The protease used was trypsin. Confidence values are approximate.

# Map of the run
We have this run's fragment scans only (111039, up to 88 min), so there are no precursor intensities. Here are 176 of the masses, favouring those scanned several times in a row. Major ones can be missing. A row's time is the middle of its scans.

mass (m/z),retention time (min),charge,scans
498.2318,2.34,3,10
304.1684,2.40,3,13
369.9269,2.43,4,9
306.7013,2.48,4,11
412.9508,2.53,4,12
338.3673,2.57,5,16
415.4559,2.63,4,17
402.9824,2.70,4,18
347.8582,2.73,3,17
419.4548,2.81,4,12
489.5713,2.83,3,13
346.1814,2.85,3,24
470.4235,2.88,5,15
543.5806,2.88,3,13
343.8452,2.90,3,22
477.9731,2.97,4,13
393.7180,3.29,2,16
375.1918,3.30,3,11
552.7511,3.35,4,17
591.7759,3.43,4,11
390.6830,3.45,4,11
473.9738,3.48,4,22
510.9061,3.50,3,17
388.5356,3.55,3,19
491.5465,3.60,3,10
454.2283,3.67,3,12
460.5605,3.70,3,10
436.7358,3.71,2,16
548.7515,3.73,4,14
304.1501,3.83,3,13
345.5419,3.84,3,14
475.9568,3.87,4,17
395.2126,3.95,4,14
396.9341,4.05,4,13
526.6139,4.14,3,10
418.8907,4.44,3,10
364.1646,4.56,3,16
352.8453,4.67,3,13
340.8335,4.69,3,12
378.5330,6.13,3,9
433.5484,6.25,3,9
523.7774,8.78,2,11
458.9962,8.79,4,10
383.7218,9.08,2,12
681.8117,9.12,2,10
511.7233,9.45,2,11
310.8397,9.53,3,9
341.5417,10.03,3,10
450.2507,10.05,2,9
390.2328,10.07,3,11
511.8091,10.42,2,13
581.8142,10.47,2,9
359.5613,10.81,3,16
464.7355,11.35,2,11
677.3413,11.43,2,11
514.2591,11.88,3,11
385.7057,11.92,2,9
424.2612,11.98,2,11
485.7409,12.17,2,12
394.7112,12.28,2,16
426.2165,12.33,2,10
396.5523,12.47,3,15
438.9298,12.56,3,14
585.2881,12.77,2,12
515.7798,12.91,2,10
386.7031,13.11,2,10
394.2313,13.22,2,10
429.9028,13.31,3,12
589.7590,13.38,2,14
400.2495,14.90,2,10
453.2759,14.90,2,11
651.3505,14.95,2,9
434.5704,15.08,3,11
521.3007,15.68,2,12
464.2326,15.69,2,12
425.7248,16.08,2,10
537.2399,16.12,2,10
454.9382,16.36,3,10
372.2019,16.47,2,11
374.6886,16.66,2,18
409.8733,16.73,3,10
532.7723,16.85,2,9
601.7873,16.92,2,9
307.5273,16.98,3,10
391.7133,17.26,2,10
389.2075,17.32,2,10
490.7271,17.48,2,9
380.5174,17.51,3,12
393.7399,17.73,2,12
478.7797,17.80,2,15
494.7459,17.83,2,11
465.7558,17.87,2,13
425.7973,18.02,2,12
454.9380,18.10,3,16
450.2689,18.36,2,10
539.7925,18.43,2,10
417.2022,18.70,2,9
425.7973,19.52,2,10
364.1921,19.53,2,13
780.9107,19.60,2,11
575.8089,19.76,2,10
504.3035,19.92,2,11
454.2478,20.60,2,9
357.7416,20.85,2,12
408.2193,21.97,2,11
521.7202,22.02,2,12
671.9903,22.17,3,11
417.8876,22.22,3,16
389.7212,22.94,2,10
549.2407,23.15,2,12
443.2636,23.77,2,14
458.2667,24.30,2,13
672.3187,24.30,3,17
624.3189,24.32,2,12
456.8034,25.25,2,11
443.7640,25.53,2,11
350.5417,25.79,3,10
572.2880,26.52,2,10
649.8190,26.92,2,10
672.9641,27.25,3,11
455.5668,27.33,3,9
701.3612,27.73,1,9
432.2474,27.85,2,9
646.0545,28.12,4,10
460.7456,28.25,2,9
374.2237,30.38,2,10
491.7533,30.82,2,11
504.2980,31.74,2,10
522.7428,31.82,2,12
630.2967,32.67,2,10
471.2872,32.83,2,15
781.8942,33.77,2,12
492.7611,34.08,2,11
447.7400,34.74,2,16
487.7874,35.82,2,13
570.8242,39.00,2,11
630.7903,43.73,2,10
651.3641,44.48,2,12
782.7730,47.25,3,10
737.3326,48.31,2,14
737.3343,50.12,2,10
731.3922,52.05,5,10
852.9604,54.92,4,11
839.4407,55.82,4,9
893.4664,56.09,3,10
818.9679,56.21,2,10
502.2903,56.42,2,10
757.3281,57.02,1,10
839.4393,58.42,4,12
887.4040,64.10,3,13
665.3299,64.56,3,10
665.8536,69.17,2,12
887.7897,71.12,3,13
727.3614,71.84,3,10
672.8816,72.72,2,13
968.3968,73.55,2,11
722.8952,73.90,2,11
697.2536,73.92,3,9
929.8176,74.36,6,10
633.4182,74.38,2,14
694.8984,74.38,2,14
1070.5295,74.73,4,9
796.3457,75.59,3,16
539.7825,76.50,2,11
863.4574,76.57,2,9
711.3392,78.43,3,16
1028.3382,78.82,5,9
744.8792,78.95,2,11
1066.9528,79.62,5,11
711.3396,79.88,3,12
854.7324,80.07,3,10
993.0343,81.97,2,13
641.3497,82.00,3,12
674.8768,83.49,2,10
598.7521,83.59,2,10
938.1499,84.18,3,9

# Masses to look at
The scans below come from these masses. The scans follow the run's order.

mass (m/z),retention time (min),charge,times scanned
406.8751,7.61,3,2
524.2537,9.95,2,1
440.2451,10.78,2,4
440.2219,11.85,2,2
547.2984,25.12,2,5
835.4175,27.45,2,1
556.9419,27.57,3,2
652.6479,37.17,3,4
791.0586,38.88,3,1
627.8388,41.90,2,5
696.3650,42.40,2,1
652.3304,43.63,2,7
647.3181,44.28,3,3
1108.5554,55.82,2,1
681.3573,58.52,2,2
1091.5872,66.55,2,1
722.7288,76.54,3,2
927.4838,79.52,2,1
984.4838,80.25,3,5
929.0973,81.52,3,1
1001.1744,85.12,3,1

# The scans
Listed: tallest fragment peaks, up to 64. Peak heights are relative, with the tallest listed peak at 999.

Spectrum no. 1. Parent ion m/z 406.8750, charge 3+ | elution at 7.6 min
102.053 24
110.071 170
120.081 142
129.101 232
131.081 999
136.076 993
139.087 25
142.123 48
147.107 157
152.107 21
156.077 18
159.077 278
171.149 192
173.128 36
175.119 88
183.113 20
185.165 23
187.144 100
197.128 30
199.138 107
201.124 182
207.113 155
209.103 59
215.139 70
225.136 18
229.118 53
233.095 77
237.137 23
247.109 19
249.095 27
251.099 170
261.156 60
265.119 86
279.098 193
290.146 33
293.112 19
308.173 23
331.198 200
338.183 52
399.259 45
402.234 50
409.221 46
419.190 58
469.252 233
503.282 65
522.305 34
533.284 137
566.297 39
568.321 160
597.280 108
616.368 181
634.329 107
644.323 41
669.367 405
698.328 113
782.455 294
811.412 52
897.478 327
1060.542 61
What each peak is:
H immonium 110.071
y1-H2O 129.101
y2++ 131.081
Y immonium 136.076
b2 159.077
TV-CO internal 173.128
TV-H2O internal 183.113
LT-CO internal 187.144
LT-H2O internal 197.128
TV internal 201.124
HA internal 209.103
LT internal 215.139
DL internal 229.118
VH internal 237.137
y2 261.156
YD internal 279.098
VHA internal 308.173
TVH internal 338.183
TVHA internal 409.221
y4 469.252
y10++ 566.297
y5 568.321
y6 669.367
y7 782.455
y8 897.478
y9 1060.542
Peptide matches:
- SAYDLTVHANK (99%)
Likely also present: VVITAPSK, 2+, precursor 407.75. Ions: y3 331.198, y4 402.234, y5 503.282, y6 616.368

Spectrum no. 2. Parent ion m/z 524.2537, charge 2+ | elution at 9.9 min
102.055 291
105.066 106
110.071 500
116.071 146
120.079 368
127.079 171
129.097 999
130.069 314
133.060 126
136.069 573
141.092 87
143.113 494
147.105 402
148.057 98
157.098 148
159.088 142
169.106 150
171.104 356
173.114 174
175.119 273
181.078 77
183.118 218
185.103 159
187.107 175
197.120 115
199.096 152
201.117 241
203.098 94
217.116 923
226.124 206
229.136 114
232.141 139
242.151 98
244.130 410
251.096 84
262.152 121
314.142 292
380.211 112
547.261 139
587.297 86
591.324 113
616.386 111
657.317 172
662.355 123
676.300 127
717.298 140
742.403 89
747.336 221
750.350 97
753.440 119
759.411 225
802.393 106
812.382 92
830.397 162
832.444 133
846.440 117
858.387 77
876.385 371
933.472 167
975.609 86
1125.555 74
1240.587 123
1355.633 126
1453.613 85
What each peak is:
E immonium 102.055
y1 175.119
y2 232.141
y4 547.261
y5 676.300
y6 747.336
y7-H2O 858.387
y7 876.385
Peptide matches:
- AVEAEWEGR at M+1 (90%)

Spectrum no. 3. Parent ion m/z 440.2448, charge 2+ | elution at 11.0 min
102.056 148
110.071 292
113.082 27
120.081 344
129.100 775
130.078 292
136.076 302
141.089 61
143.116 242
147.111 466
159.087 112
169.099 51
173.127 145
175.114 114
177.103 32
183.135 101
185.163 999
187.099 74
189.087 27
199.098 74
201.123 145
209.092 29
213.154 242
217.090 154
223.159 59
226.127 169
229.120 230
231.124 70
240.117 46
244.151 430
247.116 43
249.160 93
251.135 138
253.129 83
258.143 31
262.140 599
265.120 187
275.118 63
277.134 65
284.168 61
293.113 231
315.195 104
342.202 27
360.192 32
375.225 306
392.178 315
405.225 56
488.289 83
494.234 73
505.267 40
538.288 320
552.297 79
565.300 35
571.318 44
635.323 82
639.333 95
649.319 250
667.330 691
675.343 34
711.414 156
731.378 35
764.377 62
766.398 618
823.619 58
What each peak is:
E immonium 102.056
Y immonium 136.076
y1 147.111
a2 185.163
VE-CO internal 201.123
VE internal 229.120
y2 262.140
EY-CO internal 265.120
EY internal 293.113
b3 342.202
y3 375.225
b4 505.267
y4 538.288
y5-H2O 649.319
y5 667.330
y6 766.398
Peptide matches:
- IVEYIDK (99%)

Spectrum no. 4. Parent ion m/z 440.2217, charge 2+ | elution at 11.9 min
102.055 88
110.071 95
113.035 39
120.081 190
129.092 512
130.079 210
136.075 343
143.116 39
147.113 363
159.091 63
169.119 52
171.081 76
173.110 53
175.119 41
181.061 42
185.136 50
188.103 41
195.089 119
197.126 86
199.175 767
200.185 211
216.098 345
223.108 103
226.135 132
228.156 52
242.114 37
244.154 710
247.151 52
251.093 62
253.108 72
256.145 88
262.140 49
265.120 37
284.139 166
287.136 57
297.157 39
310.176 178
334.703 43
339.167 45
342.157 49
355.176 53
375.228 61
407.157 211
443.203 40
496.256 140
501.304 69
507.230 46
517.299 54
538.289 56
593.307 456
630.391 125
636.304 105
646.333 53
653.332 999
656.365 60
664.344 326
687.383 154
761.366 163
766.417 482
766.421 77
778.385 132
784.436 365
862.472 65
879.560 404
What each peak is:
Y immonium 136.075
y1 147.113
W immonium 159.091
a2 188.103
b2 216.098
b3 287.136
y4++ 297.157
y2 310.176
APW internal 355.176
y3 496.256
y4 593.307
y5 664.344
y6-NH3 761.366
y6 778.385
Peptide matches:
- TNAPWYK (99%)

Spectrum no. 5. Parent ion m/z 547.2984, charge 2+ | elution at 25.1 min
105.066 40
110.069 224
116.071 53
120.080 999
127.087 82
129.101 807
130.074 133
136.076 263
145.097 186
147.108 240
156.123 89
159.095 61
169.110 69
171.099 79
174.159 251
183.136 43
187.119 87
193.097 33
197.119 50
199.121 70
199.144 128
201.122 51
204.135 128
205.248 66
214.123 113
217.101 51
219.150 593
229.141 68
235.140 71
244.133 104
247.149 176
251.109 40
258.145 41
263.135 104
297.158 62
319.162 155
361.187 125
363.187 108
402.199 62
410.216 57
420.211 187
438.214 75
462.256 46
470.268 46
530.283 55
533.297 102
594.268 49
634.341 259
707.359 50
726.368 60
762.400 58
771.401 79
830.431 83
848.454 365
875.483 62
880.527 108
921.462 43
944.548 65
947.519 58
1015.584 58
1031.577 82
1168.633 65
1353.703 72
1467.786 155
What each peak is:
F immonium 120.080
y2 204.135
a2 219.150
b2 247.149
y5-H2O++ 258.145
y3 319.162
b3 361.187
y4-H2O 402.199
y4 420.211
y5 533.297
y6 634.341
y8-NH3 830.431
Peptide matches:
- FVNVTLTN(deam)GK (99%)

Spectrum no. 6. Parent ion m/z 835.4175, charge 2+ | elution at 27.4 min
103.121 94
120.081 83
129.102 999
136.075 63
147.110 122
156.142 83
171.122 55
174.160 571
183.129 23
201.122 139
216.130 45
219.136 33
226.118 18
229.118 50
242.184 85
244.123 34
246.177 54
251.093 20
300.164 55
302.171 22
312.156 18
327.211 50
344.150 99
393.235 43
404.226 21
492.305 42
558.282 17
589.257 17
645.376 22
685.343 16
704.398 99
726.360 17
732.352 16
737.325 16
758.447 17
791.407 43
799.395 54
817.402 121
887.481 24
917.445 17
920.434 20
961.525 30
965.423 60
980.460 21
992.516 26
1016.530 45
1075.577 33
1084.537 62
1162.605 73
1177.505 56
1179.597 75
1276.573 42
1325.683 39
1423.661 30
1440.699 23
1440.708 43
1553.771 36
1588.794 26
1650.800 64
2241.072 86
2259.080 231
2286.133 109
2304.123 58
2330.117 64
What each peak is:
F immonium 120.081
y1-H2O 129.102
Y immonium 136.075
a2 201.122
b2 229.118
y2 246.177
PDV internal 312.156
b3 344.150
b10++ 589.257
y6 704.398
y8 961.525
b8 965.423
y9 1075.577
y10 1162.605
b10 1177.505
b11 1276.573
y11 1325.683
b12 1423.661
y12 1440.699
y13 1553.771
Peptide matches:
- DIDYSNKEPDVFVK at M+1 (90%)

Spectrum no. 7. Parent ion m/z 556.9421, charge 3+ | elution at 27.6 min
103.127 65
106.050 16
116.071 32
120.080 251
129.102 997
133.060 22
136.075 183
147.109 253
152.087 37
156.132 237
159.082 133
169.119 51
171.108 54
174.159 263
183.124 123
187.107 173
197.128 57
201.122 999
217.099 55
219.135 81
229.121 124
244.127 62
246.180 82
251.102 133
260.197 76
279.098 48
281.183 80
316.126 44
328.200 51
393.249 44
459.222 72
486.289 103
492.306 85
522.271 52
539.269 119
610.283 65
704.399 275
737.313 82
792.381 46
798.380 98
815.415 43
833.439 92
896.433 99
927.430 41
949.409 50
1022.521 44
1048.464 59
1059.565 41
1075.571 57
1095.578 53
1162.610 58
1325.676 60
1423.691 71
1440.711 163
What each peak is:
F immonium 120.080
y1-H2O 129.102
Y immonium 136.075
y3++ 197.128
a2 201.122
b2 229.121
y2 246.180
y3 393.249
SNKE internal 459.222
y6 704.399
y7-H2O 815.415
y7 833.439
y9 1075.571
y10 1162.610
y11 1325.676
y12-NH3 1423.691
y12 1440.711
Peptide matches:
- DIDYSNKEPDVFVK (99%)

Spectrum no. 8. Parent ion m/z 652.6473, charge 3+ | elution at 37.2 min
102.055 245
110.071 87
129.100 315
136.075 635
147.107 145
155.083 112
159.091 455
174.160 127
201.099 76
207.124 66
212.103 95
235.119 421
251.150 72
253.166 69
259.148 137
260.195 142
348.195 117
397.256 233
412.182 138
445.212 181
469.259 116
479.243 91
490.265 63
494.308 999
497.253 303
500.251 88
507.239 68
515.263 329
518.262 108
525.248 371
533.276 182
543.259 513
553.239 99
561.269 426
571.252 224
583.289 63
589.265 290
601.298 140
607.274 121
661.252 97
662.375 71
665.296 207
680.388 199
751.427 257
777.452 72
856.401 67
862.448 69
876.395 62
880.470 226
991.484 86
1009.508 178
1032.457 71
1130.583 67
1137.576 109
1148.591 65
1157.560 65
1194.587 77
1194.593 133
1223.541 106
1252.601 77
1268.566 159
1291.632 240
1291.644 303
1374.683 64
What each peak is:
E immonium 102.055
H immonium 110.071
Y immonium 136.075
W immonium 159.091
PGG internal 212.103
y2 260.195
y3 397.256
PGGAE internal 412.182
PSLM(ox) internal 445.212
a5 490.265
y4 494.308
b5-H2O 500.251
b5 518.262
b6-CH4SO 601.298
b6 665.296
y5 680.388
y6 751.427
y7-H2O 862.448
b9 876.395
y7 880.470
y8 1009.508
y10 1137.576
y11 1194.593
y12 1291.644
y13-CH4SO 1374.683
Peptide matches:
- YGPSLM(ox)PGGAEEAWPHIK (99%)

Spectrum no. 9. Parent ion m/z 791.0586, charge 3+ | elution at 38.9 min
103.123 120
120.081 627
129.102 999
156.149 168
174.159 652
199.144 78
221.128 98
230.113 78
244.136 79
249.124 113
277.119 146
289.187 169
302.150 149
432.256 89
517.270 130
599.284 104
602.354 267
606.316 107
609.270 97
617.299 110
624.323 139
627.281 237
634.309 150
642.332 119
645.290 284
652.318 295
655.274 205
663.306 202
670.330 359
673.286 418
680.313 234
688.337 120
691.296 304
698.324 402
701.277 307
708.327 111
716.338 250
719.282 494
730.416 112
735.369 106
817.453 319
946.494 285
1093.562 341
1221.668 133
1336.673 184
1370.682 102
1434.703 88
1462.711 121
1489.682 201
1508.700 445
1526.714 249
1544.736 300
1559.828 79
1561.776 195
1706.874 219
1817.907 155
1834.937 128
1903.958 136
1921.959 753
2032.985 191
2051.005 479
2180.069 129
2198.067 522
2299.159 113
What each peak is:
F immonium 120.081
b3-H2O 302.150
y4 432.256
y6 602.354
y7 730.416
y8 817.453
y9 946.494
y10 1093.562
y11 1221.668
y12 1336.673
y14-H2O 1559.828
y15 1706.874
y16-NH3 1817.907
y16 1834.937
y17-H2O 1903.958
y17 1921.959
y18-H2O 2032.985
y18 2051.005
y19-H2O 2180.069
y19 2198.067
Peptide matches:
- ATFESQEQLDKFESQGLTGVR at M+1 (99%)

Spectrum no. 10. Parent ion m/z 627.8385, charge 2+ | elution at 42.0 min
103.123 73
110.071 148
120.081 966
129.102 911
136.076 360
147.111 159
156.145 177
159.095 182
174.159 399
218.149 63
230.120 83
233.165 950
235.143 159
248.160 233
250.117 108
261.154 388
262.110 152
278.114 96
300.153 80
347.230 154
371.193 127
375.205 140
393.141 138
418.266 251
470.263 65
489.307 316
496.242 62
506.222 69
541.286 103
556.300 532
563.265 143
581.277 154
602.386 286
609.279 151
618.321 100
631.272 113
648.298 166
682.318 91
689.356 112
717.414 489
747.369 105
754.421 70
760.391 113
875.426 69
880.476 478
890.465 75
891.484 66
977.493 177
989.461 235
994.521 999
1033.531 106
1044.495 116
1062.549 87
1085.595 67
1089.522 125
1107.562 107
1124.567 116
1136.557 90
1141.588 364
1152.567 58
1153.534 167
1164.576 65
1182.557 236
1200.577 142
What each peak is:
F immonium 120.081
y1-H2O 129.102
Y immonium 136.076
y1 147.111
a2 233.165
y2 248.160
NY-CO internal 250.117
NY internal 278.114
DIA internal 300.153
y3 347.230
DIAA internal 371.193
b3 375.205
NYD internal 393.141
y4 418.266
y5 489.307
NYDI internal 506.222
y6 602.386
y7 717.414
y8 880.476
y9-NH3 977.493
y9 994.521
y10-NH3 1124.567
y10 1141.588
Peptide matches:
- IFNYDIAAVTK (99%)

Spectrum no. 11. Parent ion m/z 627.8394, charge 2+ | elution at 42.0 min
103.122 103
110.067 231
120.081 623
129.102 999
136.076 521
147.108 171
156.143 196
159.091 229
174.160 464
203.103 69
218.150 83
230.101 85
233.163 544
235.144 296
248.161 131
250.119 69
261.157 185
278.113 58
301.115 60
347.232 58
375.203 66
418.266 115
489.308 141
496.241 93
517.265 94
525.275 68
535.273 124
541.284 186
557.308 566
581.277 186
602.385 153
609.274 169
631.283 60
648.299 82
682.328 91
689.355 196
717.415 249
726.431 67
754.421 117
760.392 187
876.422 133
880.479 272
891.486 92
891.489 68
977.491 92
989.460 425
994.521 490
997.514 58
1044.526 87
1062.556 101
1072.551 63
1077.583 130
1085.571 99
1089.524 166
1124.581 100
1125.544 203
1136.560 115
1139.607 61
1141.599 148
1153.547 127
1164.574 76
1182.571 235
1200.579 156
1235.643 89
The same precursor as scan 10 and at about the same time. Recurring here: that scan's y3, y4, y5, y6, y7, y8, y9 and y10.
What each peak is:
F immonium 120.081
y1-H2O 129.102
Y immonium 136.076
a2 233.163
y2 248.161
b2 261.157
y3 347.232
b3 375.203
y4 418.266
y5 489.308
y6 602.385
y7 717.415
y8 880.479
y9-NH3 977.491
y9 994.521
y10 1141.599
Peptide matches:
- IFNYDIAAVTK (99%)

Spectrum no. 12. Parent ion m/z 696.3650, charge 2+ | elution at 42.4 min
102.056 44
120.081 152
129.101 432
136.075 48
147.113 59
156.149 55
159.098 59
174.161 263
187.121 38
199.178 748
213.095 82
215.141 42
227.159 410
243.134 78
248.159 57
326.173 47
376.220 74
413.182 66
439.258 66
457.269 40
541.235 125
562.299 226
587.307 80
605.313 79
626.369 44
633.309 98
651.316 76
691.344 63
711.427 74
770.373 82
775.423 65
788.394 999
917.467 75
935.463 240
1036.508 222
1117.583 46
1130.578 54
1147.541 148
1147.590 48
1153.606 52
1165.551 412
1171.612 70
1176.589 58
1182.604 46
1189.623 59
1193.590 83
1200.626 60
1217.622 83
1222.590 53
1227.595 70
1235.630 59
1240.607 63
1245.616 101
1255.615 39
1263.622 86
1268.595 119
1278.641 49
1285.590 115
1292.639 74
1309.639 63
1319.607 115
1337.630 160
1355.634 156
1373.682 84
What each peak is:
E immonium 102.056
F immonium 120.081
y1-H2O 129.101
y1 147.113
a2 199.178
IE-CO internal 215.141
IE internal 243.134
y2 248.159
y3 376.220
PEW internal 413.182
b4-H2O 439.258
b4 457.269
y4 562.299
y5 691.344
y6 788.394
y7 935.463
y8 1036.508
y9-H2O 1147.541
y9 1165.551
a10 1217.622
b10-H2O 1227.595
b10 1245.616
y10 1278.641
Peptide matches:
- IIETFPEWQTK (99%)

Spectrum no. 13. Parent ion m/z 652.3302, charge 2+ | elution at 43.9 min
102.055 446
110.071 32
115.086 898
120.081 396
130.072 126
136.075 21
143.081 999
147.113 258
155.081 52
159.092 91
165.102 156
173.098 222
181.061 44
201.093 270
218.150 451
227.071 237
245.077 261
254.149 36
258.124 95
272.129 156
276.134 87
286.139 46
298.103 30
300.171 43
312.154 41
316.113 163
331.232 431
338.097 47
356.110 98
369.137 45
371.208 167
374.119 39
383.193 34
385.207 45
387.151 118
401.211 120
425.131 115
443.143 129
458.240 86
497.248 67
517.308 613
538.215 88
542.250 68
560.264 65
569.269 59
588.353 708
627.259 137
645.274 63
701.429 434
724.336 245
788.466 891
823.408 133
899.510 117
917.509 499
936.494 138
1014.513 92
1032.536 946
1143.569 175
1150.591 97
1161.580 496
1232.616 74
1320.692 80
What each peak is:
E immonium 102.055
a2 115.086
b2 143.081
y1 147.113
W immonium 159.092
y2 218.150
ED internal 245.077
AW internal 258.124
AED-H2O internal 298.103
WL internal 300.171
AED internal 316.113
y3 331.232
EDE-H2O internal 356.110
b4-H2O 369.137
LAW internal 371.208
EDE internal 374.119
b4 387.151
SLAW internal 458.240
y4 517.308
y5 588.353
y6 701.429
y7 788.466
y8 917.509
y9 1032.536
y10-H2O 1143.569
y10 1161.580
y11 1232.616
Peptide matches:
- AAEDESLAWLAK (99%)

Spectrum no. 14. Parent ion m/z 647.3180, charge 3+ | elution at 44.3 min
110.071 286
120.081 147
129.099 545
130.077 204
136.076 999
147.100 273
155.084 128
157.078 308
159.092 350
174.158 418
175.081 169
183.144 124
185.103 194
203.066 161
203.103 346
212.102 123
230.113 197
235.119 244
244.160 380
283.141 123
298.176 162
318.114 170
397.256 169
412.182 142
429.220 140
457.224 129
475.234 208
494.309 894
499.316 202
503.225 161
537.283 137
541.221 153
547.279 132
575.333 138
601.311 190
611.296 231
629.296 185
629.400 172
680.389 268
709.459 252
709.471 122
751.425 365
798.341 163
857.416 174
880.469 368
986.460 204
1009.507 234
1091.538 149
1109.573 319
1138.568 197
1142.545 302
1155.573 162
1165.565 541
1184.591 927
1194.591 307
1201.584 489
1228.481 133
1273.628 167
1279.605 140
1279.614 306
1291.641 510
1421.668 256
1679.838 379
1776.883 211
Compared with scan 8, this peptide measures about 15.99 Da lighter. The peaks in common include that scan's y3, y4, y5, y6, y7, y8, y11 and y12.
What each peak is:
H immonium 110.071
Y immonium 136.076
W immonium 159.092
PGG internal 212.102
PGGA internal 283.141
PSL internal 298.176
y3 397.256
PGGAE internal 412.182
PSLM internal 429.220
y4 494.309
y5 680.389
y6 751.425
y7 880.469
y8 1009.507
y11 1194.591
y12-H2O 1273.628
y12 1291.641
y17 1776.883
Peptide matches:
- YGPSLMPGGAEEAWPHIK (99%)
Likely also present: YPSLSIHGVEGAFYGSGAK, 3+, precursor 647.32. Ions: y9 857.416, y10 986.460, y12 1142.545, y13 1279.605, y17 1679.838

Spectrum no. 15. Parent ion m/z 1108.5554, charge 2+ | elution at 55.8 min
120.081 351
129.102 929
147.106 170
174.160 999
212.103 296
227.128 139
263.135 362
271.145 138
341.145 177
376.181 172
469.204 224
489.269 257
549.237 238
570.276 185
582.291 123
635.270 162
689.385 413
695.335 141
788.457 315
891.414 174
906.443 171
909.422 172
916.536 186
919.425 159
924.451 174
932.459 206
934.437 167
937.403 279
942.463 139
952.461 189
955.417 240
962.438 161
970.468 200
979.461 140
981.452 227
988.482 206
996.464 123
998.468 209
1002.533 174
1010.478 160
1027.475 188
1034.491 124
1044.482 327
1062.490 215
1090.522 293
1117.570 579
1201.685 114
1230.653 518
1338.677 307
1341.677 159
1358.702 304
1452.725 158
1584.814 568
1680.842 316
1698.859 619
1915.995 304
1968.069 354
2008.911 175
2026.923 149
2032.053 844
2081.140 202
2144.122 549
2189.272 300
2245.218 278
What each peak is:
F immonium 120.081
y1-H2O 129.102
NPE internal 341.145
y3 376.181
NPEQ internal 469.204
y4 489.269
y6 689.385
y7 788.457
y9 1002.533
y10 1117.570
y11 1230.653
y12-NH3 1341.677
y12 1358.702
y14 1584.814
y15-H2O 1680.842
y15 1698.859
Peptide matches:
- DFVRNPEQLDDVVSILNDK (90%)

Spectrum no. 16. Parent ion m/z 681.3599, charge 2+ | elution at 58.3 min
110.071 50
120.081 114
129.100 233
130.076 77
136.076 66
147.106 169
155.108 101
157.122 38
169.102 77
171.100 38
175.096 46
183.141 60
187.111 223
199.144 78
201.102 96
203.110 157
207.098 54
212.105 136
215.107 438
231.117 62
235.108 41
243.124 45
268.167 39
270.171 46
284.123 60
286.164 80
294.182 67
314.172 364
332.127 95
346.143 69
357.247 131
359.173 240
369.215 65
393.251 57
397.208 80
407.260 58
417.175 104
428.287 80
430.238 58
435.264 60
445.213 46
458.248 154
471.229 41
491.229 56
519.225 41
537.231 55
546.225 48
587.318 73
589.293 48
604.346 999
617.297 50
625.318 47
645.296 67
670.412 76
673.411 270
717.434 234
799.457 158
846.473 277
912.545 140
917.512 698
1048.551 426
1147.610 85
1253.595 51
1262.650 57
What each peak is:
F immonium 120.081
a2 187.111
PN internal 212.105
b2 215.107
VM internal 231.117
b3 314.172
MAE internal 332.127
DVM internal 346.143
PNF internal 359.173
y3 393.251
b4 445.213
y5-NH3 587.318
y5 604.346
a6 617.297
b6 645.296
y6 717.434
y7 846.473
y8 917.512
y9 1048.551
y10 1147.610
y11 1262.650
Peptide matches:
- VDVMAEIPNFVK (99%)

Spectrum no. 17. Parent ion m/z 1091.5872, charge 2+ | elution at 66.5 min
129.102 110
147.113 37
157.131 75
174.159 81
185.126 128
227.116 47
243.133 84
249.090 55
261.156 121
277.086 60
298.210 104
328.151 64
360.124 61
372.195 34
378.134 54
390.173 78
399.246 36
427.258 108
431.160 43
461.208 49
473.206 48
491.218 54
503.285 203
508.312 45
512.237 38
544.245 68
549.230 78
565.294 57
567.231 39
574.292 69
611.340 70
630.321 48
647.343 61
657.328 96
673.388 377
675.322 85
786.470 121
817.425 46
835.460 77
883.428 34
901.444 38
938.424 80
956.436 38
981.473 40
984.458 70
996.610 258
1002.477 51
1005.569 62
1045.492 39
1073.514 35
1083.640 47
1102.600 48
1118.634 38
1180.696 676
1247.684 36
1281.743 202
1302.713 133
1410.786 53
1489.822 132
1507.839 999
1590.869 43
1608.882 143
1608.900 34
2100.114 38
What each peak is:
y1-H2O 129.102
y1 147.113
a2 157.131
b2 185.126
LE internal 243.133
M(ox)T internal 249.090
y2 261.156
EM(ox) internal 277.086
b3 298.210
TPE internal 328.151
EM(ox)T-H2O internal 360.124
EM(ox)T internal 378.134
LEM(ox) internal 390.173
b4 427.258
LEM(ox)T internal 491.218
y4 503.285
PSPLI internal 508.312
PETPS internal 512.237
b5 574.292
b6-CH4SO 611.340
b6-H2O 657.328
y6 673.388
y7 786.470
b8-H2O 883.428
b8 901.444
y9 996.610
b9 1002.477
y10 1083.640
y11 1180.696
y12 1281.743
y13 1410.786
y14-H2O 1489.822
y14 1507.839
y15-H2O 1590.869
y15 1608.882
Peptide matches:
- AILEM(ox)TPETPSPLIGILENK (99%)

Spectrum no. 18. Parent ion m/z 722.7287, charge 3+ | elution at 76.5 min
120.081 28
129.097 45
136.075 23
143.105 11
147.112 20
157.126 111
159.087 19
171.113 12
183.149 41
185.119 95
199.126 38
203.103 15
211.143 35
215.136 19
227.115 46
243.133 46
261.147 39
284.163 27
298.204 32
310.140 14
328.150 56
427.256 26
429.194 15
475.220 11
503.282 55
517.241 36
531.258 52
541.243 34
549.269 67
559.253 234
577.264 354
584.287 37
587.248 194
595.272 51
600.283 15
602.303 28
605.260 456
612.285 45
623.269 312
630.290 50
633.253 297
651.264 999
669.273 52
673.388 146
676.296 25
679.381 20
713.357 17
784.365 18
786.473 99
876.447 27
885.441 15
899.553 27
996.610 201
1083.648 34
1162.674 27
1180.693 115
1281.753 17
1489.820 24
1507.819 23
Relative to scan 17, the neutral mass is about 16.00 Da lighter. Recurring here: that scan's y4, y6, y7, y9, y10, y11, y12 and y14. Moved by the same mass: scan 17's b8 to 885.441.
What each peak is:
y1 147.112
b4 427.256
y4 503.282
y6 673.388
y7 786.473
b8 885.441
y8 899.553
y9 996.610
y10 1083.648
y11-H2O 1162.674
y11 1180.693
y12 1281.753
y14-H2O 1489.820
y14 1507.819
Peptide matches:
- AILEMTPETPSPLIGILENK (99%)

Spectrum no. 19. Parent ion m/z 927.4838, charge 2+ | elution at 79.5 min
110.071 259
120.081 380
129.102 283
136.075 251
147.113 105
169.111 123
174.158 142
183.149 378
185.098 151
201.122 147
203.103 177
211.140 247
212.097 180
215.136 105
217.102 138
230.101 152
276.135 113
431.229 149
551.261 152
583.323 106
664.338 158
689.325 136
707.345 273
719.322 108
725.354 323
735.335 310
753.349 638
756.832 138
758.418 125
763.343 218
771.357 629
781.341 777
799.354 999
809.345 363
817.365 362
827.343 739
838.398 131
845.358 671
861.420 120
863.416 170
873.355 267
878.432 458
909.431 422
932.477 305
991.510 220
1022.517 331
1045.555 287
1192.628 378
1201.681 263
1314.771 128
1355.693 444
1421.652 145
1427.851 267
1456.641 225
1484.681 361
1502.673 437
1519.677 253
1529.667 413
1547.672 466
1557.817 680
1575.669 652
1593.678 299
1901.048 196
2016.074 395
What each peak is:
y1-H2O 129.102
Y immonium 136.075
y1 147.113
y7 707.345
y8 838.398
y9 909.431
y10 1022.517
y12 1192.628
y13 1355.693
Peptide matches:
- MGVPIYGILAMTATATDK at M+1 (90%)

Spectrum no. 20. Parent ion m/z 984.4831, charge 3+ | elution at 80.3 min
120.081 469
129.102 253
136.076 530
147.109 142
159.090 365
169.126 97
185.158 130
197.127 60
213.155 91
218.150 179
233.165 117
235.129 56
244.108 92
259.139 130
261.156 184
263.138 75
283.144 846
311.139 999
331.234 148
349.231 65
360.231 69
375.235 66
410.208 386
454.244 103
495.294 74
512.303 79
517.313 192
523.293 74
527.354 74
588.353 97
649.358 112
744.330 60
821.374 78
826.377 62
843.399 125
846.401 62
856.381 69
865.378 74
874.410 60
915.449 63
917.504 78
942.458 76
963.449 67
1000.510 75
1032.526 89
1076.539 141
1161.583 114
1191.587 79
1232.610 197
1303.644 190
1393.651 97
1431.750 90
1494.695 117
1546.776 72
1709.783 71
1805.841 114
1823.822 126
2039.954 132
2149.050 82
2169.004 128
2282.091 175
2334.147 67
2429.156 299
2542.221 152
Relative to scan 13, the neutral mass is about 1647.78 Da heavier. Shared peaks include that scan's y2, y3, y4, y5, y8, y9, y10 and y11.
What each peak is:
F immonium 120.081
y1-H2O 129.102
Y immonium 136.076
W immonium 159.090
y2 218.150
YV internal 263.138
a2 283.144
b2 311.139
y3 331.234
VIF internal 360.231
b3 410.208
a4 495.294
y4 517.313
b4 523.293
y5 588.353
y8 917.504
y17++ 963.449
y9 1032.526
y10 1161.583
y11 1232.610
y12 1303.644
y13 1431.750
y14 1546.776
y18 2039.954
y19 2169.004
y20 2282.091
y21 2429.156
y22 2542.221
Peptide matches:
- FYVIFLENTDYDKAAEDESLAWLAK (99%)

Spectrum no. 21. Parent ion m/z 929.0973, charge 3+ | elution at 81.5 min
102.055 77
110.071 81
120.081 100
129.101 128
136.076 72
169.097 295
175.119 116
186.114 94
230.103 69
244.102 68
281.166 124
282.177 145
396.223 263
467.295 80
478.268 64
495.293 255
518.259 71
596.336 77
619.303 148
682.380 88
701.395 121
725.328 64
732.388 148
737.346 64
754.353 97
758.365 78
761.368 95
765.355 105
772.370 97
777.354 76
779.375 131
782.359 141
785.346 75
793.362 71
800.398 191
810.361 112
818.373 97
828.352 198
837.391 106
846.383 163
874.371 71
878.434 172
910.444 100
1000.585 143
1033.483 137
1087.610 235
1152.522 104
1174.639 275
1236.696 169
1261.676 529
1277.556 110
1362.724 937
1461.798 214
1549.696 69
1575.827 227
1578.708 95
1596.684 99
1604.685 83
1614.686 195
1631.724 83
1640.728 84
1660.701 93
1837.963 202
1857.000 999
What each peak is:
E immonium 102.055
F immonium 120.081
y1 175.119
y4 518.259
y5 619.303
b6 725.328
y6 732.388
y9 1033.483
b10 1152.522
y11 1277.556
Peptide matches:
- LSDDFFIANELIEDEN(deam)GELTEVDR at M+1 (85%)
- something else (15%)

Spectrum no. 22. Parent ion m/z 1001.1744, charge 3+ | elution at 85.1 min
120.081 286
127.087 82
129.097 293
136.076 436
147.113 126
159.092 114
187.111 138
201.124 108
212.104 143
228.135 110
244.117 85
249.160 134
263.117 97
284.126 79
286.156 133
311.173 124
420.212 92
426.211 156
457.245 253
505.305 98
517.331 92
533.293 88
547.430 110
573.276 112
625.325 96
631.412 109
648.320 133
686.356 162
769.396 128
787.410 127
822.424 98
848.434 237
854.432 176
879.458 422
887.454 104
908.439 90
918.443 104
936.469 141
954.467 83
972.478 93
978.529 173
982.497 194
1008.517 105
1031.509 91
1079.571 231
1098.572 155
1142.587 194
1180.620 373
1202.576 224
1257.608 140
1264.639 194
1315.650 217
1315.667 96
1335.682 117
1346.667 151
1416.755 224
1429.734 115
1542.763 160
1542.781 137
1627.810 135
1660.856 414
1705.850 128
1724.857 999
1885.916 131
What each peak is:
F immonium 120.081
Y immonium 136.076
y1 147.113
a2 249.160
PNV internal 311.173
y4 420.212
y5 533.293
y6 648.320
PNVDFI internal 686.356
y8 848.434
y15 1627.810
y16-CH4SO 1660.856
y16 1724.857
Peptide matches:
- YLPNVDFITVNPPIAGM(ox)FFTVDIDASK at M+1 (75%)
- YLPNVDFITVNPP(ox)IAGMFFTVDIDASK at M+1 (10%)
- something else (15%)
These differ only in where the modification sits.

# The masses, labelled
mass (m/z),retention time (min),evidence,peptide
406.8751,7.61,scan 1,SAYDLTVHANK
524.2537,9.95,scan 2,AVEAEWEGR at M+1
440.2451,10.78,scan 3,IVEYIDK
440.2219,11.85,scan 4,TNAPWYK
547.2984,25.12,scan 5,FVNVTLTN(deam)GK
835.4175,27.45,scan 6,DIDYSNKEPDVFVK at M+1
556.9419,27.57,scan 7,DIDYSNKEPDVFVK
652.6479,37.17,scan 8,YGPSLM(ox)PGGAEEAWPHIK
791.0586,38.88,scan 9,ATFESQEQLDKFESQGLTGVR at M+1
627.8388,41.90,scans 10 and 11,IFNYDIAAVTK
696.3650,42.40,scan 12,IIETFPEWQTK
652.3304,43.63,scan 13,AAEDESLAWLAK
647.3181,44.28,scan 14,YGPSLMPGGAEEAWPHIK
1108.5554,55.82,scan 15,DFVRNPEQLDDVVSILNDK
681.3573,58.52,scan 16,VDVMAEIPNFVK
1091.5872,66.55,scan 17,AILEM(ox)TPETPSPLIGILENK
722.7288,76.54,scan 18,AILEMTPETPSPLIGILENK
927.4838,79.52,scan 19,MGVPIYGILAMTATATDK at M+1
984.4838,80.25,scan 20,FYVIFLENTDYDKAAEDESLAWLAK
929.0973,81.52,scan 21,LSDDFFIANELIEDEN(deam)GELTEVDR at M+1
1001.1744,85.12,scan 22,YLPNVDFITVNPPIAGM(ox)FFTVDIDASK at M+1 (site uncertain)